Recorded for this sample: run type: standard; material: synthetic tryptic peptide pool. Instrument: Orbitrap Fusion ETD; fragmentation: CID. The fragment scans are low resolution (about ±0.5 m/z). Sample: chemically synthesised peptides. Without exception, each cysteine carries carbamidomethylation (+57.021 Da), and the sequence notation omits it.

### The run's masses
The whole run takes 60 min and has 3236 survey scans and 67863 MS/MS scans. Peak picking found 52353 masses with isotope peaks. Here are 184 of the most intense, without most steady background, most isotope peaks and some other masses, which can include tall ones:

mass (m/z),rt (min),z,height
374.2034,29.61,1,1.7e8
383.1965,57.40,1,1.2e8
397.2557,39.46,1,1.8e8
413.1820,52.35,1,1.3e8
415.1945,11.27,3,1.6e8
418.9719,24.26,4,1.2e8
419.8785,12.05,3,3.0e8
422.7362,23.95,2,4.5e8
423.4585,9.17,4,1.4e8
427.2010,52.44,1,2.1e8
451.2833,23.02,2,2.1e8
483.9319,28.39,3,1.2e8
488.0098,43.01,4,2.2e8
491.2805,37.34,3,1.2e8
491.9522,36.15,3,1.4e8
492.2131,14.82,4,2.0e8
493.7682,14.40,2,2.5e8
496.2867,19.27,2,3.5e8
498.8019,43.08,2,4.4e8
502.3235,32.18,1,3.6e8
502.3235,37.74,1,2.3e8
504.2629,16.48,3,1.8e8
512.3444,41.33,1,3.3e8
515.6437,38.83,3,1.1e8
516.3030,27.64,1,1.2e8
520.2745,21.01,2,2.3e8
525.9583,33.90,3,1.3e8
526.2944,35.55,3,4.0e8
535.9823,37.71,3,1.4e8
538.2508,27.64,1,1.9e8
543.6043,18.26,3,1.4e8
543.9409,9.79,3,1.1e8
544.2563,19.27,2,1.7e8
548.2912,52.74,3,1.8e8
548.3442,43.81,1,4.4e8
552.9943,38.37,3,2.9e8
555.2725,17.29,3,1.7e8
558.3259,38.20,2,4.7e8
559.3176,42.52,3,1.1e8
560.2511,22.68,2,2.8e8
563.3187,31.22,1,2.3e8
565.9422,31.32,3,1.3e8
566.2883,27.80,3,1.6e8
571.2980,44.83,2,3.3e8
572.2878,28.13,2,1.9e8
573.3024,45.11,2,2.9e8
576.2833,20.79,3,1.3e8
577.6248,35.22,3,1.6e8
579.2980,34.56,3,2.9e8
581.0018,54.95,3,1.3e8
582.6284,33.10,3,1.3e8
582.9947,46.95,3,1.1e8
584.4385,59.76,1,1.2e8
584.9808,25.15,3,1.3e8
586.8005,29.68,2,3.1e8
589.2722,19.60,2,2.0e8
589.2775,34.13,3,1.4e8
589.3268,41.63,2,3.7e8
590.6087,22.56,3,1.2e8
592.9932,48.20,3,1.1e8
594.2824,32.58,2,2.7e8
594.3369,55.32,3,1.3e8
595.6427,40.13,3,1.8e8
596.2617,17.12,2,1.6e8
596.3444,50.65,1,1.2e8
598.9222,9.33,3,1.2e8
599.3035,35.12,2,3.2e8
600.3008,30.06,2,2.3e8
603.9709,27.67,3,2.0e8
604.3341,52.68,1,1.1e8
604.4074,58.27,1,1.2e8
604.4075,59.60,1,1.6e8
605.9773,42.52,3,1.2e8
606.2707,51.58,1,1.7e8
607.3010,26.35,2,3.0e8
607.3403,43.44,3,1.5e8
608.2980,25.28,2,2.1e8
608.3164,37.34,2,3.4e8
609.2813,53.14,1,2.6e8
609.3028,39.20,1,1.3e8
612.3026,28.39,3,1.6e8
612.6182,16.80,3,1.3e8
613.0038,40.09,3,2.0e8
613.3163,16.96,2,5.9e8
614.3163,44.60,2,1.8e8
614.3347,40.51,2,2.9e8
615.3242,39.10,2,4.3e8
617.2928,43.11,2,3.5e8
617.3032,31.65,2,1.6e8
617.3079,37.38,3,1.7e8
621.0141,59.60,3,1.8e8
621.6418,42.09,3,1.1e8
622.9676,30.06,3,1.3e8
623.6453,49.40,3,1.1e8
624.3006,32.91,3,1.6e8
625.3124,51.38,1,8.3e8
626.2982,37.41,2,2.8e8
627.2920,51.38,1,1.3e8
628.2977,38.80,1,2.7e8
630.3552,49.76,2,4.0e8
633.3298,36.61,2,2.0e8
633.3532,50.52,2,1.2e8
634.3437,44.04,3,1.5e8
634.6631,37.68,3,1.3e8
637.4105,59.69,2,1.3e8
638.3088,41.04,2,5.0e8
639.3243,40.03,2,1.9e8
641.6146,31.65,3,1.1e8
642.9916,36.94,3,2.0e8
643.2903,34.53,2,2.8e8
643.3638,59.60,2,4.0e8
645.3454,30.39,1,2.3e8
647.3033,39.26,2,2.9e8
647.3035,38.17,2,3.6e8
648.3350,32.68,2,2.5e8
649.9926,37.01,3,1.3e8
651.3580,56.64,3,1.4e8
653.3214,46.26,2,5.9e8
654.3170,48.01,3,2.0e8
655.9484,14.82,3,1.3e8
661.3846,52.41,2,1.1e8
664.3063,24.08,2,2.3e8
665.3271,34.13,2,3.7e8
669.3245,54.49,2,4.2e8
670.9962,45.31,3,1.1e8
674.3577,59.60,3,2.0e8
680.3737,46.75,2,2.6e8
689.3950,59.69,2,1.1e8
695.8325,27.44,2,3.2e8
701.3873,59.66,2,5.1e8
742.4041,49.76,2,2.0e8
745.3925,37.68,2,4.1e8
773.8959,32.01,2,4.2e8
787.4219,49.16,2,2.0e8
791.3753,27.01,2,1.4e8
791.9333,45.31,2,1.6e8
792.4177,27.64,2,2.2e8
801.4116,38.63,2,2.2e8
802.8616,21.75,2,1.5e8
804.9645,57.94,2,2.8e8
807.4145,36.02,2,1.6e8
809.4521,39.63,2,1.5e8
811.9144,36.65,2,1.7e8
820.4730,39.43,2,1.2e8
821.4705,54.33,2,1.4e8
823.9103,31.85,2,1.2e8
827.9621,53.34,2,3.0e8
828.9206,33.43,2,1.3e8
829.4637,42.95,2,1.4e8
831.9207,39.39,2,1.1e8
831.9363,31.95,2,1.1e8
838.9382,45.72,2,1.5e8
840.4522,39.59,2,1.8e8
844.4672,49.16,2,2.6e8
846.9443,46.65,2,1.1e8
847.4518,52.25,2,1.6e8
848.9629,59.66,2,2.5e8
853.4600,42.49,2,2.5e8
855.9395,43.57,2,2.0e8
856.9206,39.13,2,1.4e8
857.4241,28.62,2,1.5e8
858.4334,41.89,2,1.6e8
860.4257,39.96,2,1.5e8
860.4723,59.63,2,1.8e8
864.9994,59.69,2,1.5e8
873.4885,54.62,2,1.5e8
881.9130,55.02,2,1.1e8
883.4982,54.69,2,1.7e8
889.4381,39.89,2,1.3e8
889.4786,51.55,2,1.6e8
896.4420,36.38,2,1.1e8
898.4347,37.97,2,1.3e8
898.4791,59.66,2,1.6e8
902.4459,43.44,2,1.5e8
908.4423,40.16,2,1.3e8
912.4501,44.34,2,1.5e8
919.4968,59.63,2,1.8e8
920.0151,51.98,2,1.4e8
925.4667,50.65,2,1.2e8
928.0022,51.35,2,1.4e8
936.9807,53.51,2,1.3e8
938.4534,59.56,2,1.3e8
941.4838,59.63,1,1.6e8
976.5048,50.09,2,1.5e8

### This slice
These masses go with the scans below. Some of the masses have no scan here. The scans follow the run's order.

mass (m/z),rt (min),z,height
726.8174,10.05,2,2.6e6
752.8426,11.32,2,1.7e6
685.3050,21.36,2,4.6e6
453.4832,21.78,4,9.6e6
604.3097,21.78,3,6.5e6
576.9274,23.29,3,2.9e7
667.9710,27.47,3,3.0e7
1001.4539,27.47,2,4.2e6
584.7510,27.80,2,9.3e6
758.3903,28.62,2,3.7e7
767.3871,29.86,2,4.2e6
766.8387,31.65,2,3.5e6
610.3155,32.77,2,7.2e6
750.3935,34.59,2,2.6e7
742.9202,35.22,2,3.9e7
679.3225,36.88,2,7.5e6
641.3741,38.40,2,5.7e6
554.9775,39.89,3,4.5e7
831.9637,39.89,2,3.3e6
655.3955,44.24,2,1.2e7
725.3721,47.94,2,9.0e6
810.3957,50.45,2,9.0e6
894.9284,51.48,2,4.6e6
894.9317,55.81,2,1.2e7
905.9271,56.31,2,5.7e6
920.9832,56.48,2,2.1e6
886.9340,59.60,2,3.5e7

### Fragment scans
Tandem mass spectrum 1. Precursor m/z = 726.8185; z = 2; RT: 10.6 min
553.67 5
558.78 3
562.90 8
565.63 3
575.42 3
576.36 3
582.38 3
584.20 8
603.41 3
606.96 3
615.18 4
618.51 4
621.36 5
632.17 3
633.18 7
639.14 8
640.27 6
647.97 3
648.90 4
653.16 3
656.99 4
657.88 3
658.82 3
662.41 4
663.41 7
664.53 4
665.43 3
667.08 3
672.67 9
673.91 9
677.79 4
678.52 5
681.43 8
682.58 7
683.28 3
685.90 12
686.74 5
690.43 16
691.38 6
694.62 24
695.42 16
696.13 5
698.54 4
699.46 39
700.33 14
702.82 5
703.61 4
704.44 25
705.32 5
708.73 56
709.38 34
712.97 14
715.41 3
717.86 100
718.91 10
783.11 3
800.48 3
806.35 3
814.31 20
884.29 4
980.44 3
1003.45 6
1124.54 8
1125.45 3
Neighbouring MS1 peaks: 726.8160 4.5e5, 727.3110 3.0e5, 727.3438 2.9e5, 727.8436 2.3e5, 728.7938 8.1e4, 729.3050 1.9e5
Candidate: no confident match

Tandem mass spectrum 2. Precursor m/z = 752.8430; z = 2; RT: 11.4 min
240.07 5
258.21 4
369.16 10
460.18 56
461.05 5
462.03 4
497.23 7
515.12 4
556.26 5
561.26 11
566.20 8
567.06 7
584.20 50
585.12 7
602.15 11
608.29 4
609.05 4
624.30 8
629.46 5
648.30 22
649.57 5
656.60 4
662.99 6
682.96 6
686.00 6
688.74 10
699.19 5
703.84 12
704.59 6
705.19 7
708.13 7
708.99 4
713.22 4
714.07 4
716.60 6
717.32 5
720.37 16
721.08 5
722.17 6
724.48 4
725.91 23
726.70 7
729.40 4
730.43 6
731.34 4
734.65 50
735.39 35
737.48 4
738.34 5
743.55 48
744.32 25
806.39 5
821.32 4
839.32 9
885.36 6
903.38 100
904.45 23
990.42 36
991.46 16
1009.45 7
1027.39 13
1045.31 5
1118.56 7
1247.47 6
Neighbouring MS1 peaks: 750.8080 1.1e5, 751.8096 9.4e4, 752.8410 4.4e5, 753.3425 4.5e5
Candidate: EQEQSPGTSTPESK
Match probability: 99%
Fragment annotation:
240.07 b2-18
258.21 b2
369.16 b3-18
460.18 y4
461.05 y4 isotope
497.23 b4-18
515.12 b4
561.26 y5
584.20 b5-18
602.15 b5
624.30 y12(2+)
648.30 y6
688.74 y13(2+)
699.19 b6
738.34 b7-18
743.55 prec-18(2+)
806.39 y8
839.32 b8-18
885.36 y9-18
903.38 y9
904.45 y9 isotope
990.42 y10
991.46 y10 isotope
1027.39 b10-18
1045.31 b10
1118.56 y11
1247.47 y12

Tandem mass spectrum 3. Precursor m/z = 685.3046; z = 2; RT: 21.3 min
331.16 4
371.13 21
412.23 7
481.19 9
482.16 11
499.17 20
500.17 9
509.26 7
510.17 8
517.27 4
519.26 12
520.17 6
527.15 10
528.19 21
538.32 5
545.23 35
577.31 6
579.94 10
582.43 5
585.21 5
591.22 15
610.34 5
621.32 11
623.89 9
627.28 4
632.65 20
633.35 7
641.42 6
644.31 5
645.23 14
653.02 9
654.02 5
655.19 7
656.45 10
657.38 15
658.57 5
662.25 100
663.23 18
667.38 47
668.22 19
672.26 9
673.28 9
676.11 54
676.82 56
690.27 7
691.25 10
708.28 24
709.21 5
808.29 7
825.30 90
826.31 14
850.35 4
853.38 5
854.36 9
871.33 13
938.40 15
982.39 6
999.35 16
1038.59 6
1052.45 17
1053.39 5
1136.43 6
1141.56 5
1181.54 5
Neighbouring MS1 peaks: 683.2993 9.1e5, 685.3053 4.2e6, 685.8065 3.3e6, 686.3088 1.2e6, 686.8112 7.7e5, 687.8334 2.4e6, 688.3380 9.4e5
Candidate: STENLYYQHQS
Match probability: 99%
Fragment annotation:
371.13 y3
481.19 y4-18
482.16 y4-17
499.17 y4
517.27 a5
527.15 b5-18 or y8(2+)
528.19 b5-17
545.23 b5
591.22 y9(2+)
644.31 y5-18
645.23 y5-17
662.25 y5
663.23 y5 isotope
676.11 prec-18(2+)
690.27 b6-18
691.25 b6-17
708.28 b6
709.21 b6 isotope
808.29 y6-17
825.30 y6
826.31 y6 isotope
853.38 b7-18
854.36 b7-17
871.33 b7
938.40 y7
982.39 b8-17
999.35 b8
1052.45 y8
1053.39 y8 isotope
1136.43 b9
1181.54 y9

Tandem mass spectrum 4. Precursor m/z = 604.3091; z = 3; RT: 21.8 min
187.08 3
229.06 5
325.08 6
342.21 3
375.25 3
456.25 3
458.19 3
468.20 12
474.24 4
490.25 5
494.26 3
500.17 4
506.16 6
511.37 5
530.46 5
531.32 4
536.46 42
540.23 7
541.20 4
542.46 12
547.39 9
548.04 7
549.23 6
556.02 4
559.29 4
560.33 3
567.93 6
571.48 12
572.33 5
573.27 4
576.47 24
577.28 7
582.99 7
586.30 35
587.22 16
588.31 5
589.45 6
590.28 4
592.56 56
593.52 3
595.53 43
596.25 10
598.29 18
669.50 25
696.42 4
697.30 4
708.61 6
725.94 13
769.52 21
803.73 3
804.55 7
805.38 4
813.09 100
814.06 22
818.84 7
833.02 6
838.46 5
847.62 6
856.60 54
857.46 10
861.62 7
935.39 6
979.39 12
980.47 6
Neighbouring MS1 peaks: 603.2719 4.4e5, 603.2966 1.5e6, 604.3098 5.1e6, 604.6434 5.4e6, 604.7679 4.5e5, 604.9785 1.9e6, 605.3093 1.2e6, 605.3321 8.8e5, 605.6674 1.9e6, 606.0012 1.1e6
Candidate: VSSSLINHQMVHTTEK
Match probability: 98%
Fragment annotation:
187.08 b2
456.25 b5-18
474.24 b5
542.46 y14(3+)
571.48 y15(3+)
669.50 y11(2+)
696.42 y6-18
725.94 y12(2+)
769.52 y13(2+)
813.09 y14(2+)
833.02 b15(2+)
838.46 b8
856.60 y15(2+)

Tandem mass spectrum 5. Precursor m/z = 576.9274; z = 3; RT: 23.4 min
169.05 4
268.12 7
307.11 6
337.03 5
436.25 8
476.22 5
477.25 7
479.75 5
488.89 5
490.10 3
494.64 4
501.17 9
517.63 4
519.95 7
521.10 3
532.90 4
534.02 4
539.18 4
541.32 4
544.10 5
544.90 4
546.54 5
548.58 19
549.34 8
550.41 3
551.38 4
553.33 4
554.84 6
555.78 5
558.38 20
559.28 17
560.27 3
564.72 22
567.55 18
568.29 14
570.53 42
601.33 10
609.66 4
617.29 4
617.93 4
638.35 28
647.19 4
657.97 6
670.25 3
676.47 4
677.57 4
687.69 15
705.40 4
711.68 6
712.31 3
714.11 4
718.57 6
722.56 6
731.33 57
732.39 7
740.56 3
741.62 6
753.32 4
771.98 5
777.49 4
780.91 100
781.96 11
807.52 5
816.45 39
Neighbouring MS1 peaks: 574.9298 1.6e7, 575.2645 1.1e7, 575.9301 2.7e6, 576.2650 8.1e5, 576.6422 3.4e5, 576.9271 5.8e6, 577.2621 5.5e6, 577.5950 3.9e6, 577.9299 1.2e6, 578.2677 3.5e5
Candidate: PAVSVGLEECNHECK
Match probability: 99%
Fragment annotation:
169.05 b2
268.12 b3
307.11 y2
638.35 y10(2+) or b12-18(2+)
687.69 y11(2+)
731.33 y12(2+)
753.32 b8
780.91 y13(2+)
816.45 y14(2+)

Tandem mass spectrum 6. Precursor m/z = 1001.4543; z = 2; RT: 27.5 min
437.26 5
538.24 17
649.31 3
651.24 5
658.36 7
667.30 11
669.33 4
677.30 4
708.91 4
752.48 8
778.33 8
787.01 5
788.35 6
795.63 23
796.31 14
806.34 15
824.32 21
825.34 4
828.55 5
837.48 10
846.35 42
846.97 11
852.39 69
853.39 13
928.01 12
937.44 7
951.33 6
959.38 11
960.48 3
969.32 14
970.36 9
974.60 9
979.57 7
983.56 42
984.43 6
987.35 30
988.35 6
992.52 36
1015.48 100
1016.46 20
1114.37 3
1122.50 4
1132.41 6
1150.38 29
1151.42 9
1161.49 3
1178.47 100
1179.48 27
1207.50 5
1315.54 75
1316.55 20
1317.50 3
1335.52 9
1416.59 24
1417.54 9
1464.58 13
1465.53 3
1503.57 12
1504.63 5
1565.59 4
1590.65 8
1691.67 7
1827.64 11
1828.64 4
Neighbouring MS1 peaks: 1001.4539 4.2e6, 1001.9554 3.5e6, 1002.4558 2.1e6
Candidate: FYTSSTHYYGQETYVR
Match probability: 99%
Fragment annotation:
437.26 y3
538.24 y4
649.31 y5-18
658.36 y10(2+)
667.30 y5
669.33 b6-18
708.91 y11(2+)
752.48 y12(2+)
778.33 y6-17
796.31 a7
806.34 b7-18
824.32 b7
825.34 b7 isotope
837.48 y14-18(2+)
846.35 y14(2+)
852.39 y7
853.39 y7 isotope
928.01 y15(2+)
959.38 a8
969.32 b8-18
970.36 b8-18 isotope
987.35 b8
988.35 b8 isotope
992.52 prec-18(2+)
1015.48 y8
1016.46 y8 isotope
1122.50 a9
1132.41 b9-18
1150.38 b9
1151.42 b9 isotope
1161.49 y9-17
1178.47 y9
1179.48 y9 isotope
1207.50 b10
1315.54 y10
1316.55 y10 isotope
1335.52 b11
1416.59 y11
1417.54 y11 isotope
1464.58 b12
1465.53 b12 isotope
1503.57 y12
1504.63 y12 isotope
1565.59 b13
1590.65 y13
1691.67 y14
1827.64 b15
1828.64 b15 isotope

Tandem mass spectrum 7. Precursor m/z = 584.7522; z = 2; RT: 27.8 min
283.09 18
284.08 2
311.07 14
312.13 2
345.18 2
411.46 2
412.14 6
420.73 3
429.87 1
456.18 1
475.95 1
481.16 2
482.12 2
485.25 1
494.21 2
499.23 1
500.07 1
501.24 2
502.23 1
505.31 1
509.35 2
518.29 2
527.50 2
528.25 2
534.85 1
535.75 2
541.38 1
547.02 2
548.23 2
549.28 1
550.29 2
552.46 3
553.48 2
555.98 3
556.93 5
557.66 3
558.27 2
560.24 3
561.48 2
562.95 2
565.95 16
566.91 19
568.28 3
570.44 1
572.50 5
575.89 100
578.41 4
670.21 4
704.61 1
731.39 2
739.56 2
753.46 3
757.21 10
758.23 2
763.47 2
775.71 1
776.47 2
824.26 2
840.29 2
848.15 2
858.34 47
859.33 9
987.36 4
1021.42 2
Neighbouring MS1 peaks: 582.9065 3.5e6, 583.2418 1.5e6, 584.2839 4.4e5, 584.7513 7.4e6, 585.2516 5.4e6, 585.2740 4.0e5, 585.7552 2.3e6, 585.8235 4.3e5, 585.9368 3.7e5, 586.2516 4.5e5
Compared with scan 6, this peptide measures about 833.40 Da lighter. Shared peaks include scan 6's b8. Shifted by that mass: scan 6's y9 to 345.18 (y2 here), y12 to 670.21 (y5 here), y13 to 757.21 (y6 here), y14 to 858.34 (y7 here).
Candidate: FYTSSTHYY
Match probability: 99%
Fragment annotation:
283.09 a2
311.07 b2
345.18 y2
412.14 b3
494.21 b8(2+)
568.28 b5-18
575.89 prec-18(2+)
670.21 y5
757.21 y6
758.23 y6 isotope
840.29 y7-18
858.34 y7
859.33 y7 isotope
987.36 b8

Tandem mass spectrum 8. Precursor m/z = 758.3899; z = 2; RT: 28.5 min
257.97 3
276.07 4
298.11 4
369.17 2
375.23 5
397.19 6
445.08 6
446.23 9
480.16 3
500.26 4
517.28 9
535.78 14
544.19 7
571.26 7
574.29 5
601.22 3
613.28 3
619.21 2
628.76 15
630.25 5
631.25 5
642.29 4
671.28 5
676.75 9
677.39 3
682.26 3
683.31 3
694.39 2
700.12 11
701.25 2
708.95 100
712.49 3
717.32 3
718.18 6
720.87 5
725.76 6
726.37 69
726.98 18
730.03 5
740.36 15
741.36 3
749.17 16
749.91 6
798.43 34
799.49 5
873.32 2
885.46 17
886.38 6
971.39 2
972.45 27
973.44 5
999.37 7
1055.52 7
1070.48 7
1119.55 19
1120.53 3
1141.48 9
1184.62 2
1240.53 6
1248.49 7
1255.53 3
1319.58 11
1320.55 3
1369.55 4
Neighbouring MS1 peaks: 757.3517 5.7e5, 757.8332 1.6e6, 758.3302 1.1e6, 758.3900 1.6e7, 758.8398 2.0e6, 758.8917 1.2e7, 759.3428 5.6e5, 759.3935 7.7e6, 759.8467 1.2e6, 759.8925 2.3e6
Candidate: VPAEM(+15.99)SSPALAAVEK
Match probability: 99%
Fragment annotation:
276.07 y2
369.17 a4
375.23 y3
397.19 b4
446.23 y4
500.26 y5-17
517.28 y5
544.19 b5
630.25 y6
631.25 b6
700.12 b7-18 or y14-18(2+)
708.95 y14(2+)
718.18 b7
749.17 prec-18(2+)
798.43 y8
799.49 y8 isotope
885.46 y9
886.38 b9
972.45 y10
973.44 y10 isotope
999.37 b10
1070.48 b11
1119.55 y11
1120.53 y11 isotope
1141.48 b12
1240.53 b13
1248.49 y12
1319.58 y13
1320.55 y13 isotope
1369.55 b14

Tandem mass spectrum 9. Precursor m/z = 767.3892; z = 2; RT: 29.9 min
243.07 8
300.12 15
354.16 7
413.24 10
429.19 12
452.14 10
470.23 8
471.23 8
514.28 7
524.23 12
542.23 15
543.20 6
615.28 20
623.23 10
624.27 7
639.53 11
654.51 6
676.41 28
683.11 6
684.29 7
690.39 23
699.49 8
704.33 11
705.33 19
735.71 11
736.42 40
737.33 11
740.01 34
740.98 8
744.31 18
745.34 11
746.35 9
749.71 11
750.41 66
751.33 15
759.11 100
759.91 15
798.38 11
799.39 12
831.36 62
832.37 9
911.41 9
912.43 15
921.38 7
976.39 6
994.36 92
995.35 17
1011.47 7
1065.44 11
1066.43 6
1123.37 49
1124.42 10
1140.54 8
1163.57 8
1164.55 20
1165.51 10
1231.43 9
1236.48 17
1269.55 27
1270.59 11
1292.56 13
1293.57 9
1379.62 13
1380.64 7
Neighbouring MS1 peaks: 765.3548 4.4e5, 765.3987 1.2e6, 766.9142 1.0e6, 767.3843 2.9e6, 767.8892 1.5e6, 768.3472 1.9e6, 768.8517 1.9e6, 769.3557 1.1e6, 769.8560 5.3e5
Candidate: HQEEVINTLVQSH
Match probability: 99%
Fragment annotation:
243.07 y2
354.16 y3-17
452.14 y4-18
470.23 y4
524.23 b4
623.23 b5
684.29 y6
736.42 b6
737.33 b6 isotope
798.38 y7
911.41 y8
1163.57 b10
1379.62 y12-17
1380.64 y12-17 isotope

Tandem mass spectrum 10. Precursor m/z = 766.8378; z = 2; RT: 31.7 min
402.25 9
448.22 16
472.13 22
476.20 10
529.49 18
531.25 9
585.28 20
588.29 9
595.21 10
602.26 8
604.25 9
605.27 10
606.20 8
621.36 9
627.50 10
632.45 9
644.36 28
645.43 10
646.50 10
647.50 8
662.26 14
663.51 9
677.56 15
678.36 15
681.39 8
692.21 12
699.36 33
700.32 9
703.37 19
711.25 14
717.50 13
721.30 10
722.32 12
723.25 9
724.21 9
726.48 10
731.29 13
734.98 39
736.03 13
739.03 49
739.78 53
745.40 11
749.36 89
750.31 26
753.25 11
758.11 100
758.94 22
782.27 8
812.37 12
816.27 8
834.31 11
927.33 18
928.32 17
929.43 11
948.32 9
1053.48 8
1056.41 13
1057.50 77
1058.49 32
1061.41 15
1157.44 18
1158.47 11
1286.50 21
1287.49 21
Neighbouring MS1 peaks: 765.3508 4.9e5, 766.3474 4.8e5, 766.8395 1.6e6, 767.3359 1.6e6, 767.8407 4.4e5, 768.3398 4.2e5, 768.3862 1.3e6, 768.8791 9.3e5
Candidate: VM(+15.99)ETEDLNLGHVC
Match probability: 99%
Fragment annotation:
472.13 y4
585.28 y5
606.20 b5
699.36 y6
700.32 y6 isotope
721.30 b6
758.11 prec-18(2+)
812.37 y7
816.27 b7-18
834.31 b7
927.33 y8
948.32 b8
1056.41 y9
1061.41 b9
1157.44 y10
1158.47 y10 isotope
1286.50 y11
1287.49 y11 isotope

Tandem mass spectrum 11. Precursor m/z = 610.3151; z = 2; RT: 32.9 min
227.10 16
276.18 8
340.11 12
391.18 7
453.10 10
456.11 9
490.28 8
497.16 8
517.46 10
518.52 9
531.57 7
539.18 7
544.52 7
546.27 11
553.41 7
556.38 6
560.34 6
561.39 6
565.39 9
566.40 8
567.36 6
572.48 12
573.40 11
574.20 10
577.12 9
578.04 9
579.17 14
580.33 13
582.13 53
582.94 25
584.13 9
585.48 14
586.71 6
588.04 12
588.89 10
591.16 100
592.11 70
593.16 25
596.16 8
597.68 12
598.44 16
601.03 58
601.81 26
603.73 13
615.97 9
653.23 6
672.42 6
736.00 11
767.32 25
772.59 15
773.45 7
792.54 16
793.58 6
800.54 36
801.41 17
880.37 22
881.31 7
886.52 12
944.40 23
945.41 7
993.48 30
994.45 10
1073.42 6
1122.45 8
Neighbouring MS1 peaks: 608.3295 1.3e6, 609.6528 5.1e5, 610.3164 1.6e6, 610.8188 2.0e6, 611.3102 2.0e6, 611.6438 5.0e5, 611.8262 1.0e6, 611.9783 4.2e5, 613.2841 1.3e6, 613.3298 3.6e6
Candidate: PEIINYVDEK
Match probability: 99%
Fragment annotation:
227.10 b2
276.18 y2
340.11 b3
391.18 y3
453.10 b4
490.28 y4
497.16 y8(2+)
539.18 a5
601.03 prec-18(2+)
653.23 y5
767.32 y6
880.37 y7
881.31 y7 isotope
944.40 b8
945.41 b8 isotope
993.48 y8
994.45 y8 isotope
1073.42 b9
1122.45 y9

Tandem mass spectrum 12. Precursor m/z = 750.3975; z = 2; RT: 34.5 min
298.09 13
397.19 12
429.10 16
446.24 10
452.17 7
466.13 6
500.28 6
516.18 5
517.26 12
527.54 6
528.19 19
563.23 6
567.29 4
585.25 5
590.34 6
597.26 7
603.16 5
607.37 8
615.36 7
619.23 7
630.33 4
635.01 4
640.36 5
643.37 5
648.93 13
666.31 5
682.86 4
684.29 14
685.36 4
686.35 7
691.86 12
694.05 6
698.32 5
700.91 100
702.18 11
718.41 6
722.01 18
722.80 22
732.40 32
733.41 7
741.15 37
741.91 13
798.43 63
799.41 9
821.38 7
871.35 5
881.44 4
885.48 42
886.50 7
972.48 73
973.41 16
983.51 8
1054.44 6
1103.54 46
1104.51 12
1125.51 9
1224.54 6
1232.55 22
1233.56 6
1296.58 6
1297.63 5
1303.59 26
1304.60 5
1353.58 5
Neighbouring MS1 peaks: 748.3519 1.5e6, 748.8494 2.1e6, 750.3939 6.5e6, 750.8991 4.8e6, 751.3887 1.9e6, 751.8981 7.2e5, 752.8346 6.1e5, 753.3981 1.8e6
Against scan 8, the neutral mass is about 15.98 Da lighter. The peaks in common include scan 8's b4, y4, y5, y6, y8, y9 and y10. Shifted by that mass: that scan's b5 to 528.19, b6 to 615.36, b7 to 702.18, b10 to 983.51, b11 to 1054.44.
Candidate: VPAEMSSPALAAVEK
Match probability: 90%
Fragment annotation:
397.19 b4
429.10 y4-17
446.24 y4
517.26 y5
528.19 b5
597.26 b6-18
615.36 b6
630.33 y6
684.29 b7-18
685.36 b7-18 isotope
691.86 y14-18(2+)
700.91 y14(2+)
702.18 b7
741.15 prec-18(2+)
798.43 y8
885.48 y9
886.50 y9 isotope
972.48 y10
973.41 y10 isotope
983.51 b10
1054.44 b11
1103.54 y11
1104.51 y11 isotope
1125.51 b12
1224.54 b13
1232.55 y12
1233.56 y12 isotope
1303.59 y13
1304.60 y13 isotope
1353.58 b14

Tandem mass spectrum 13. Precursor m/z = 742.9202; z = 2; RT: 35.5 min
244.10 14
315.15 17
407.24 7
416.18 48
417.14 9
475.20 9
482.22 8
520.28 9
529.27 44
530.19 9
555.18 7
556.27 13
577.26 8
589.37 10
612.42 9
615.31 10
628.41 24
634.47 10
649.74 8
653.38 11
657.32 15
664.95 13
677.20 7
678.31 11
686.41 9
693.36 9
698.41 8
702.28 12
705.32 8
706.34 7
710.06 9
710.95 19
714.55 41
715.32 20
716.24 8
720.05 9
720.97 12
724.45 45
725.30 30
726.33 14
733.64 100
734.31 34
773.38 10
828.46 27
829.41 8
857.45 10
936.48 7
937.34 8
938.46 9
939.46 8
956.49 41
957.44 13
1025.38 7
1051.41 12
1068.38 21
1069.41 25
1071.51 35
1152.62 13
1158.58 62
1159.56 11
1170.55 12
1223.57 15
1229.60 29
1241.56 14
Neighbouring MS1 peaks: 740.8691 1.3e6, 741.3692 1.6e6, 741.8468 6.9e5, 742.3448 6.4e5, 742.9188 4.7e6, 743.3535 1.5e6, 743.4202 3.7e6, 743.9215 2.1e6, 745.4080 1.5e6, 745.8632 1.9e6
Candidate: VGVASDQSLVLTAPK
Match probability: 99%
Fragment annotation:
244.10 y2
315.15 y3
416.18 y4
417.14 y4 isotope
529.27 y5
530.19 y5 isotope
615.31 y12(2+)
628.41 y6
657.32 b7
664.95 y13(2+)
693.36 y14(2+)
733.64 prec-18(2+)
828.46 y8
857.45 b9
938.46 b10-18 or y9-18
956.49 y9
957.44 y9 isotope
1069.41 b11
1071.51 y10
1152.62 b12-18
1158.58 y11
1159.56 y11 isotope
1170.55 b12
1223.57 b13-18
1229.60 y12
1241.56 b13

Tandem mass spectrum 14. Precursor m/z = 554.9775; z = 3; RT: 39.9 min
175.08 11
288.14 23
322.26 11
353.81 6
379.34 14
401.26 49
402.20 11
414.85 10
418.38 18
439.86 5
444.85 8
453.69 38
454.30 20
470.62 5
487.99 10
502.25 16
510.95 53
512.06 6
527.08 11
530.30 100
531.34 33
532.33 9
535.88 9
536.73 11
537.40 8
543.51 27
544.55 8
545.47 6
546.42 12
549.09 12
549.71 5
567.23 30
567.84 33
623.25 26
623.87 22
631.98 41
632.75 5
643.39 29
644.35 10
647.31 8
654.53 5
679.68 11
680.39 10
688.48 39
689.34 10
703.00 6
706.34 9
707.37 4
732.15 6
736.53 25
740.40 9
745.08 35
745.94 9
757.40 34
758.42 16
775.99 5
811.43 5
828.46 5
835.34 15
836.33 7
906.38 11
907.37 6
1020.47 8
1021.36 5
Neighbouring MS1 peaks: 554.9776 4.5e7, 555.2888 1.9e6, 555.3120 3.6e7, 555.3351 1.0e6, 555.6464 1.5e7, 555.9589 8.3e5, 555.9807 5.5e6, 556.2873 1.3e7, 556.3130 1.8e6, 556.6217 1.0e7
Candidate: ALHLAAEEANLELIR
Match probability: 99%
Fragment annotation:
175.08 y1
288.14 y2
322.26 y5(2+) or b3
353.81 b7(2+)
379.34 y6(2+)
401.26 y3
402.20 y3 isotope
414.85 y7(2+)
418.38 b8(2+)
444.85 b9-18(2+)
453.69 b9(2+)
510.95 b10(2+)
530.30 y4
531.34 y4 isotope
549.09 prec-18(3+)
567.23 b11(2+)
623.25 b12-17(2+) or b12-18(2+)
631.98 b12(2+)
643.39 y5
644.35 y5 isotope
688.48 b13(2+)
706.34 b7
707.37 b7 isotope
740.40 y6-17 or y13(2+)
745.08 b14(2+)
757.40 y6
758.42 y6 isotope
811.43 y7-17
828.46 y7
835.34 b8
836.33 b8 isotope
906.38 b9
907.37 b9 isotope
1020.47 b10
1021.36 b10 isotope

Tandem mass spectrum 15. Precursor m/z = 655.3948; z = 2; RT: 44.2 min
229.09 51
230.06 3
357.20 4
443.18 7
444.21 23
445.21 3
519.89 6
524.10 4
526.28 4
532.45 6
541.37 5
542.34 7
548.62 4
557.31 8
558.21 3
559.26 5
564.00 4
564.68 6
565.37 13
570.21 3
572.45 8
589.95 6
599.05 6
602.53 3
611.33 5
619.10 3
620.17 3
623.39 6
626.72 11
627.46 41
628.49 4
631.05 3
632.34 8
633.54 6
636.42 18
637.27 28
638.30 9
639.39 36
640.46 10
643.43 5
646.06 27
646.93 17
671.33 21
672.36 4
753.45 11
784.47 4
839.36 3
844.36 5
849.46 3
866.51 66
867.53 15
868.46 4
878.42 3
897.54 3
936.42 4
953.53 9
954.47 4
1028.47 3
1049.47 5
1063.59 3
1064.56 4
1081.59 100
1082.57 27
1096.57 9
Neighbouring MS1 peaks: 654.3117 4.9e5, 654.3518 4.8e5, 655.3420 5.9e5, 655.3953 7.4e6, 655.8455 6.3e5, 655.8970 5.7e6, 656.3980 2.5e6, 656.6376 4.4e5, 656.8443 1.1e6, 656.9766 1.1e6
Candidate: NVAKLLNISQPL
Match probability: 99%
Fragment annotation:
229.09 y2
357.20 y3
444.21 y4
445.21 y4 isotope
526.28 b5
557.31 y5
558.21 y5 isotope
639.39 b6
640.46 b6 isotope
671.33 y6
672.36 y6 isotope
753.45 b7
784.47 y7
849.46 b8-17
866.51 b8
867.53 b8 isotope
897.54 y8
936.42 b9-17
953.53 b9
954.47 b9 isotope
1063.59 b10-18
1064.56 b10-17
1081.59 b10
1082.57 b10 isotope
1096.57 y10

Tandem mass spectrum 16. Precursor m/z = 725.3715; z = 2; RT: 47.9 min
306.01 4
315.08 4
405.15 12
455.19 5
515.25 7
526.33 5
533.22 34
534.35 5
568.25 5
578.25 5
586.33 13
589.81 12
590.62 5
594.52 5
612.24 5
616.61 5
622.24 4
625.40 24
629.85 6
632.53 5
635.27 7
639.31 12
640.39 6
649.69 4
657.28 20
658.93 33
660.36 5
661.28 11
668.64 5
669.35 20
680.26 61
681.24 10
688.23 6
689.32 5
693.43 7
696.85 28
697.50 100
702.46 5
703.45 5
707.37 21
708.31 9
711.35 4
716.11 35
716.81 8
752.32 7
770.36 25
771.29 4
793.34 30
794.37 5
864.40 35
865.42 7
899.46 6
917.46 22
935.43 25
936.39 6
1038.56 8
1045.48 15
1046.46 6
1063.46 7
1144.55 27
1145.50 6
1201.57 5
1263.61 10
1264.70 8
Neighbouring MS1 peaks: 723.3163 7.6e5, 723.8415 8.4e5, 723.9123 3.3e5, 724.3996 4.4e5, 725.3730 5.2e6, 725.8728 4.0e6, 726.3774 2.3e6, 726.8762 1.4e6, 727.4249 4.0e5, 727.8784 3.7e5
Candidate: ISWQAAIFKVGDD
Match probability: 99%
Fragment annotation:
306.01 y3
405.15 y4
515.25 b4
533.22 y5
534.35 y5 isotope
568.25 b5-18
586.33 b5
625.40 y11(2+)
639.31 b6-18
657.28 b6
658.93 b12(2+)
680.26 y6
681.24 y6 isotope
716.11 prec-18(2+)
752.32 b7-18
770.36 b7
771.29 b7 isotope
793.34 y7
794.37 y7 isotope
864.40 y8
865.42 y8 isotope
899.46 b8-18
917.46 b8
935.43 y9
936.39 y9 isotope
1045.48 b9
1063.46 y10
1144.55 b10
1145.50 b10 isotope
1201.57 b11

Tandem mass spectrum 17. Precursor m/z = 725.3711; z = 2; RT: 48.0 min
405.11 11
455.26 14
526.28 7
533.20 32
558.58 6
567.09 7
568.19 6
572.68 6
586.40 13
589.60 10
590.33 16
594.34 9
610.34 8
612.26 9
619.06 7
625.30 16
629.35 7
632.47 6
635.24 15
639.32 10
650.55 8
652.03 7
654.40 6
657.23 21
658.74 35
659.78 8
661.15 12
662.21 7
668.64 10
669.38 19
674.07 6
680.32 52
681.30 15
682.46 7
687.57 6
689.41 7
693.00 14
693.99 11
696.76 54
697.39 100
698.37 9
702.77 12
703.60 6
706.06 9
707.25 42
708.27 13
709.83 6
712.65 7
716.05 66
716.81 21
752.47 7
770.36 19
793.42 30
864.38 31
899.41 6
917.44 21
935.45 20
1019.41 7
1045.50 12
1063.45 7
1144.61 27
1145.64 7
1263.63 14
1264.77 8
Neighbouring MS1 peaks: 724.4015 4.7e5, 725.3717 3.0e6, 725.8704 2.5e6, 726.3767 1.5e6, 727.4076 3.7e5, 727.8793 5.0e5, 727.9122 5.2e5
Same precursor as scan 16 and at about the same time. The peaks in common include scan 16's y4, y5, y6, y7, y8, y9, y10 and y11(2+).
Candidate: ISWQAAIFKVGDD
Match probability: 99%
Fragment annotation:
405.11 y4
533.20 y5
586.40 b5
625.30 y11(2+)
629.35 a6
639.32 b6-18
657.23 b6
658.74 b12(2+)
680.32 y6
681.30 y6 isotope
716.05 prec-18(2+)
752.47 b7-18
770.36 b7
793.42 y7
864.38 y8
899.41 b8-18
917.44 b8
935.45 y9
1045.50 b9
1063.45 y10
1144.61 b10
1145.64 b10 isotope

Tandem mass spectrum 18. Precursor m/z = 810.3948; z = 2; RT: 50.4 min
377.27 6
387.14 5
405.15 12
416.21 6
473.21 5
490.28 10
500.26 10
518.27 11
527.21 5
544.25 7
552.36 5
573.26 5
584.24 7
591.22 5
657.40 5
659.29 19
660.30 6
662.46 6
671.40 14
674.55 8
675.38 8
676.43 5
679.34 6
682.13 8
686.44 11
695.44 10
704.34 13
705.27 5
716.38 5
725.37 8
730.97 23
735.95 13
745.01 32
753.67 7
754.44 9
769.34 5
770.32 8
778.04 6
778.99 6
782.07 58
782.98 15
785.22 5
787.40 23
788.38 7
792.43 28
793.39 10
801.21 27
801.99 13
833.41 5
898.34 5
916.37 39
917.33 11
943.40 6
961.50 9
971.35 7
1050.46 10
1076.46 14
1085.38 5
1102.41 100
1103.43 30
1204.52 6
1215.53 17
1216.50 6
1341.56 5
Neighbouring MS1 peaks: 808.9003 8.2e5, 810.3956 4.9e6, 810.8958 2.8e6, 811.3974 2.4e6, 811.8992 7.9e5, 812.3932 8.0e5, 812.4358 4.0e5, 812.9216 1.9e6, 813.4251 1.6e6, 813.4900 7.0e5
Candidate: IGSFIWEQDQHFL
Match probability: 99%
Fragment annotation:
377.27 a4
387.14 b4-18
405.15 b4
416.21 y3
490.28 a5
500.26 b5-18
518.27 b5
527.21 y4-17
544.25 y4
659.29 y5
660.30 y5 isotope
671.40 b11(2+)
704.34 b6
705.27 b6 isotope
725.37 y11(2+)
745.01 b12(2+) or y12-18(2+)
769.34 y6-18
770.32 y6-17
787.40 y6
788.38 y6 isotope
801.21 prec-18(2+)
833.41 b7
898.34 y7-18
916.37 y7
917.33 y7 isotope
943.40 b8-18
961.50 b8
1076.46 b9
1085.38 y8-17
1102.41 y8
1103.43 y8 isotope
1204.52 b10
1215.53 y9
1216.50 y9 isotope
1341.56 b11

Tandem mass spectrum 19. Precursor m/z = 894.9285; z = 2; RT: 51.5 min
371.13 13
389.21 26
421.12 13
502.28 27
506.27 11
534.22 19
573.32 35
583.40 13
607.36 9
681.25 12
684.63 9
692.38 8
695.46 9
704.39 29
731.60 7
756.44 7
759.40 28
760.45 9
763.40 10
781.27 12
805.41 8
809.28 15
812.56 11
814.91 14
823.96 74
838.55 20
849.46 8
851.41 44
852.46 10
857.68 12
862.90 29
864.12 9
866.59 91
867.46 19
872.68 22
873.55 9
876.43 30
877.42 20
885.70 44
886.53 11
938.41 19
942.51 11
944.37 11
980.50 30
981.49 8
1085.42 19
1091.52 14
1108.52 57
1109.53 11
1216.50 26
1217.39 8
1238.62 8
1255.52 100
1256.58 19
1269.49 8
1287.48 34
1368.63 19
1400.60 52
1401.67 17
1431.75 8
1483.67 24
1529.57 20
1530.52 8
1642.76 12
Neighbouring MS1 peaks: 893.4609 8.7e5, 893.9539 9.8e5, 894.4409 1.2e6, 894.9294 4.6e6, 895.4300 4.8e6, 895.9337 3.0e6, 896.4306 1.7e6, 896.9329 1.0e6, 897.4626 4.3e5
Candidate: AAYDIM(+15.99)QEFMALELK
Match probability: 99%
Fragment annotation:
371.13 y3-18
389.21 y3
421.12 b4
502.28 y4
506.27 a5
534.22 b5
573.32 y5
681.25 b6
704.39 y6
781.27 a7
809.28 b7
823.96 y13(2+)
851.41 y7
852.46 y7 isotope
885.70 prec-18(2+)
938.41 b8
980.50 y8
981.49 y8 isotope
1085.42 b9
1091.52 y9-17
1108.52 y9
1109.53 y9 isotope
1216.50 b10
1217.39 b10 isotope
1238.62 y10-17
1255.52 y10
1256.58 y10 isotope
1269.49 b11-18
1287.48 b11
1368.63 y11
1400.60 b12
1401.67 b12 isotope
1483.67 y12
1529.57 b13
1530.52 b13 isotope
1642.76 b14

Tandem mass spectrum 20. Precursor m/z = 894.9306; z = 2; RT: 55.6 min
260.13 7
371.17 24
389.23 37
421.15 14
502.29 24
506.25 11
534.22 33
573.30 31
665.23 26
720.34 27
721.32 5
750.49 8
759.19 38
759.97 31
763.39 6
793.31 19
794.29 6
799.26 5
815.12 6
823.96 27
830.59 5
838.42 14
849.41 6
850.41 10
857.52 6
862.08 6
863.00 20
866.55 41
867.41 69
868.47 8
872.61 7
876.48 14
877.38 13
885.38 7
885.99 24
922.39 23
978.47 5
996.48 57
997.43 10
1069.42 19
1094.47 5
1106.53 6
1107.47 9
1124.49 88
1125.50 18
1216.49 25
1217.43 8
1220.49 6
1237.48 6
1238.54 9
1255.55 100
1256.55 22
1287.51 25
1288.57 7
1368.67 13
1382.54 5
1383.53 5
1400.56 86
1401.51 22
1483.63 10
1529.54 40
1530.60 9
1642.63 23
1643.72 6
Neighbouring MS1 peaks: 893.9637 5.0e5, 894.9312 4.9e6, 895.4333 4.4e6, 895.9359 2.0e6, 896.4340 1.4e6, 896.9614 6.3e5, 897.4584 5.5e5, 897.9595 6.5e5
The same precursor as scan 19, but 4 min later. A modification may sit on another residue here, which would move the fragments between the two sites. Shared peaks include scan 19's b14, y3, y4, y5, y10, y11, y12 and y13(2+).
Candidate: AAYDIMQEFM(+15.99)ALELK
Match probability: 99%
Fragment annotation:
260.13 y2
371.17 y3-18
389.23 y3
421.15 b4
502.29 y4
506.25 a5
534.22 b5
573.30 y5
665.23 b6
720.34 y6
721.32 y6 isotope
793.31 b7
794.29 b7 isotope
823.96 y13(2+)
849.41 y7-18
850.41 y7-17 or y14-18(2+)
867.41 y7
868.47 y7 isotope
885.99 prec-18(2+)
922.39 b8
978.47 y8-18
996.48 y8
997.43 y8 isotope
1069.42 b9
1106.53 y9-18
1107.47 y9-17
1124.49 y9
1125.50 y9 isotope
1216.49 b10
1217.43 b10 isotope
1237.48 y10-18
1238.54 y10-17
1255.55 y10
1256.55 y10 isotope
1287.51 b11
1288.57 b11 isotope
1368.67 y11
1382.54 b12-18
1400.56 b12
1401.51 b12 isotope
1483.63 y12
1529.54 b13
1530.60 b13 isotope
1642.63 b14
1643.72 b14 isotope

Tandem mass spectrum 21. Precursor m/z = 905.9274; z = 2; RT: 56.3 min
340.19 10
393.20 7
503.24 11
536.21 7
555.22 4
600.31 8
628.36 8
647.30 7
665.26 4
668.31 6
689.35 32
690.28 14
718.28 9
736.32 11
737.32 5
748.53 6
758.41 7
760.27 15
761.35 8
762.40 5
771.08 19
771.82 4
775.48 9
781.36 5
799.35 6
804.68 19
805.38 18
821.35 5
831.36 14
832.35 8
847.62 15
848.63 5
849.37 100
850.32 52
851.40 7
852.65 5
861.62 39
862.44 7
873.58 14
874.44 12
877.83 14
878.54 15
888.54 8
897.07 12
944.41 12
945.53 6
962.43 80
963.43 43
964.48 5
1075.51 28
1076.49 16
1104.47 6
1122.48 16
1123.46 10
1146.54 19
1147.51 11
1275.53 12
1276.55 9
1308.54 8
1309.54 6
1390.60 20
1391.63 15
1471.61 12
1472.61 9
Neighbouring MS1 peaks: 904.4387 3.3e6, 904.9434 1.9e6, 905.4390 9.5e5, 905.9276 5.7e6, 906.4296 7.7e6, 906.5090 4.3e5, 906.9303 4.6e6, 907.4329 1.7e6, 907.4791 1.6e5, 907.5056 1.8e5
Candidate: YSGIDEALLCWYHIA
Match probability: 99%
Fragment annotation:
340.19 y3
393.20 a4
503.24 y4
536.21 b5
647.30 b6-18
665.26 b6
689.35 y5
690.28 y5 isotope
718.28 b7-18
736.32 b7
737.32 b7 isotope
771.82 y13-18(2+)
781.36 y13(2+)
821.35 a8
831.36 b8-18 or y6-18
849.37 y6 or b8
861.62 b14(2+)
897.07 prec-18(2+)
944.41 b9-18
945.53 b9-18 isotope
962.43 y7
963.43 y7 isotope
1075.51 y8
1076.49 y8 isotope
1104.47 b10-18
1122.48 b10
1123.46 b10 isotope
1146.54 y9
1147.51 y9 isotope
1275.53 y10
1276.55 y10 isotope
1308.54 b11
1309.54 b11 isotope
1390.60 y11
1391.63 y11 isotope
1471.61 b12
1472.61 b12 isotope

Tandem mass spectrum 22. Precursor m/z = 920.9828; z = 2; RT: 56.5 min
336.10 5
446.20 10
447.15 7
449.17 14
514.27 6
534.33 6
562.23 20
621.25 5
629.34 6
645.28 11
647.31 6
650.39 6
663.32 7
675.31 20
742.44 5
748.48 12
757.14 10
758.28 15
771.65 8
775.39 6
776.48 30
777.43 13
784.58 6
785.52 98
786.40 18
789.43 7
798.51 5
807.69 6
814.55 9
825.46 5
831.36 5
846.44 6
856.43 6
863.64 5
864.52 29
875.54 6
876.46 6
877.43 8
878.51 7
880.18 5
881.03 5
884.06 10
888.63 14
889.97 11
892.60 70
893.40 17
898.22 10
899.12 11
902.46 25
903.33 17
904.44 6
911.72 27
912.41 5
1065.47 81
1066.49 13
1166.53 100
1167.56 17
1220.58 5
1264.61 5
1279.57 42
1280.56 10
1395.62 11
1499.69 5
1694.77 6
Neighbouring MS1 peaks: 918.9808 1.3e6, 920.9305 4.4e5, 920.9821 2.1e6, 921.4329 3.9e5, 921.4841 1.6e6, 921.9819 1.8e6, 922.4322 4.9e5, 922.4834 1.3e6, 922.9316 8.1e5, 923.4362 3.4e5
Candidate: IIDGYITPM(+15.99)DFIWLK
Match probability: 99%
Fragment annotation:
446.20 y3
534.33 a5
562.23 b5
647.31 a6
675.31 b6
758.28 b7-18
776.48 b7
777.43 b7 isotope
856.43 b8-17
864.52 y14(2+)
911.72 prec-18(2+)
1065.47 y8
1066.49 y8 isotope
1166.53 y9
1167.56 y9 isotope
1264.61 b11-18
1279.57 y10
1280.56 y10 isotope
1395.62 b12
1499.69 y12
1694.77 b14

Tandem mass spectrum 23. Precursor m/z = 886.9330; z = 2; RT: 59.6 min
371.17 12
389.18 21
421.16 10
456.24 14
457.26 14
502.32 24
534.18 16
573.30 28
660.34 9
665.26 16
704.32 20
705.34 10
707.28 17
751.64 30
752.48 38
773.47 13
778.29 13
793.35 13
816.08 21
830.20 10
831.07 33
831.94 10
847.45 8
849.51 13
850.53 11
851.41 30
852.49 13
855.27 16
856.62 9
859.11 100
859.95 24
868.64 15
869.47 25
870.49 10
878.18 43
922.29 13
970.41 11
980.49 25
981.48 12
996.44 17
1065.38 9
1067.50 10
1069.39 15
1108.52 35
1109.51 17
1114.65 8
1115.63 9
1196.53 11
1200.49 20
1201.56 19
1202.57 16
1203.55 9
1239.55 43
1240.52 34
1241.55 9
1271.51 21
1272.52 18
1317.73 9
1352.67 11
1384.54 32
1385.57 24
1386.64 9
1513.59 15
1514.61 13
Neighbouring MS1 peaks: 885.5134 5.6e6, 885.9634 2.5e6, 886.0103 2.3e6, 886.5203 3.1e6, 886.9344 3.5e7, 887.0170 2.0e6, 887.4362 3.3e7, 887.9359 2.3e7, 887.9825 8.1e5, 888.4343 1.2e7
Relative to scan 19, this peptide measures about 15.99 Da lighter. The peaks in common include that scan's b5, y3, y4, y5, y6, y7, y8 and y9. Shifted by that mass: scan 19's b6 to 665.26, b7 to 793.35, b8 to 922.29, b9 to 1069.39, b10 to 1200.49.
Candidate: AAYDIMQEFMALELK
Match probability: 99%
Fragment annotation:
371.17 y3-18
389.18 y3
421.16 b4
502.32 y4
534.18 b5
573.30 y5
665.26 b6
704.32 y6
705.34 y6 isotope
793.35 b7
816.08 y13(2+)
851.41 y7
852.49 y7 isotope
878.18 prec-18(2+)
922.29 b8
980.49 y8
981.48 y8 isotope
1069.39 b9
1108.52 y9
1109.51 y9 isotope
1200.49 b10
1201.56 b10 isotope
1239.55 y10
1240.52 y10 isotope
1271.51 b11
1272.52 b11 isotope
1352.67 y11
1384.54 b12
1385.57 b12 isotope
1513.59 b13
1514.61 b13 isotope

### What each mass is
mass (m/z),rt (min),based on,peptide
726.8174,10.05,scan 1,unlabelled
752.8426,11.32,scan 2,EQEQSPGTSTPESK
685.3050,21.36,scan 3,STENLYYQHQS
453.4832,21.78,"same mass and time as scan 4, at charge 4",VSSSLINHQMVHTTEK
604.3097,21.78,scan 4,VSSSLINHQMVHTTEK
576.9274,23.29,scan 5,PAVSVGLEECNHECK
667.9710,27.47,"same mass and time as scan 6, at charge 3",FYTSSTHYYGQETYVR
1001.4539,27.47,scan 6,FYTSSTHYYGQETYVR
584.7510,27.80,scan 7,FYTSSTHYY
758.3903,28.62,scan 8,VPAEM(+15.99)SSPALAAVEK
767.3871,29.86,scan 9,HQEEVINTLVQSH
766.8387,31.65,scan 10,VM(+15.99)ETEDLNLGHVC
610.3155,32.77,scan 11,PEIINYVDEK
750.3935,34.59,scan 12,VPAEMSSPALAAVEK
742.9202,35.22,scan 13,VGVASDQSLVLTAPK
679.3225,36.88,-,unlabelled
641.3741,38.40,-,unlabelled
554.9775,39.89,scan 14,ALHLAAEEANLELIR
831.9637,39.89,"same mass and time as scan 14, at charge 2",ALHLAAEEANLELIR
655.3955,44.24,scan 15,NVAKLLNISQPL
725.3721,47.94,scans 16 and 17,ISWQAAIFKVGDD
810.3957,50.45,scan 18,IGSFIWEQDQHFL
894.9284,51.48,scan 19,AAYDIM(+15.99)QEFMALELK
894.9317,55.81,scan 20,AAYDIMQEFM(+15.99)ALELK
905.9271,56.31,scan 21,YSGIDEALLCWYHIA
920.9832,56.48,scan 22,IIDGYITPM(+15.99)DFIWLK
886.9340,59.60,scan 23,AAYDIMQEFMALELK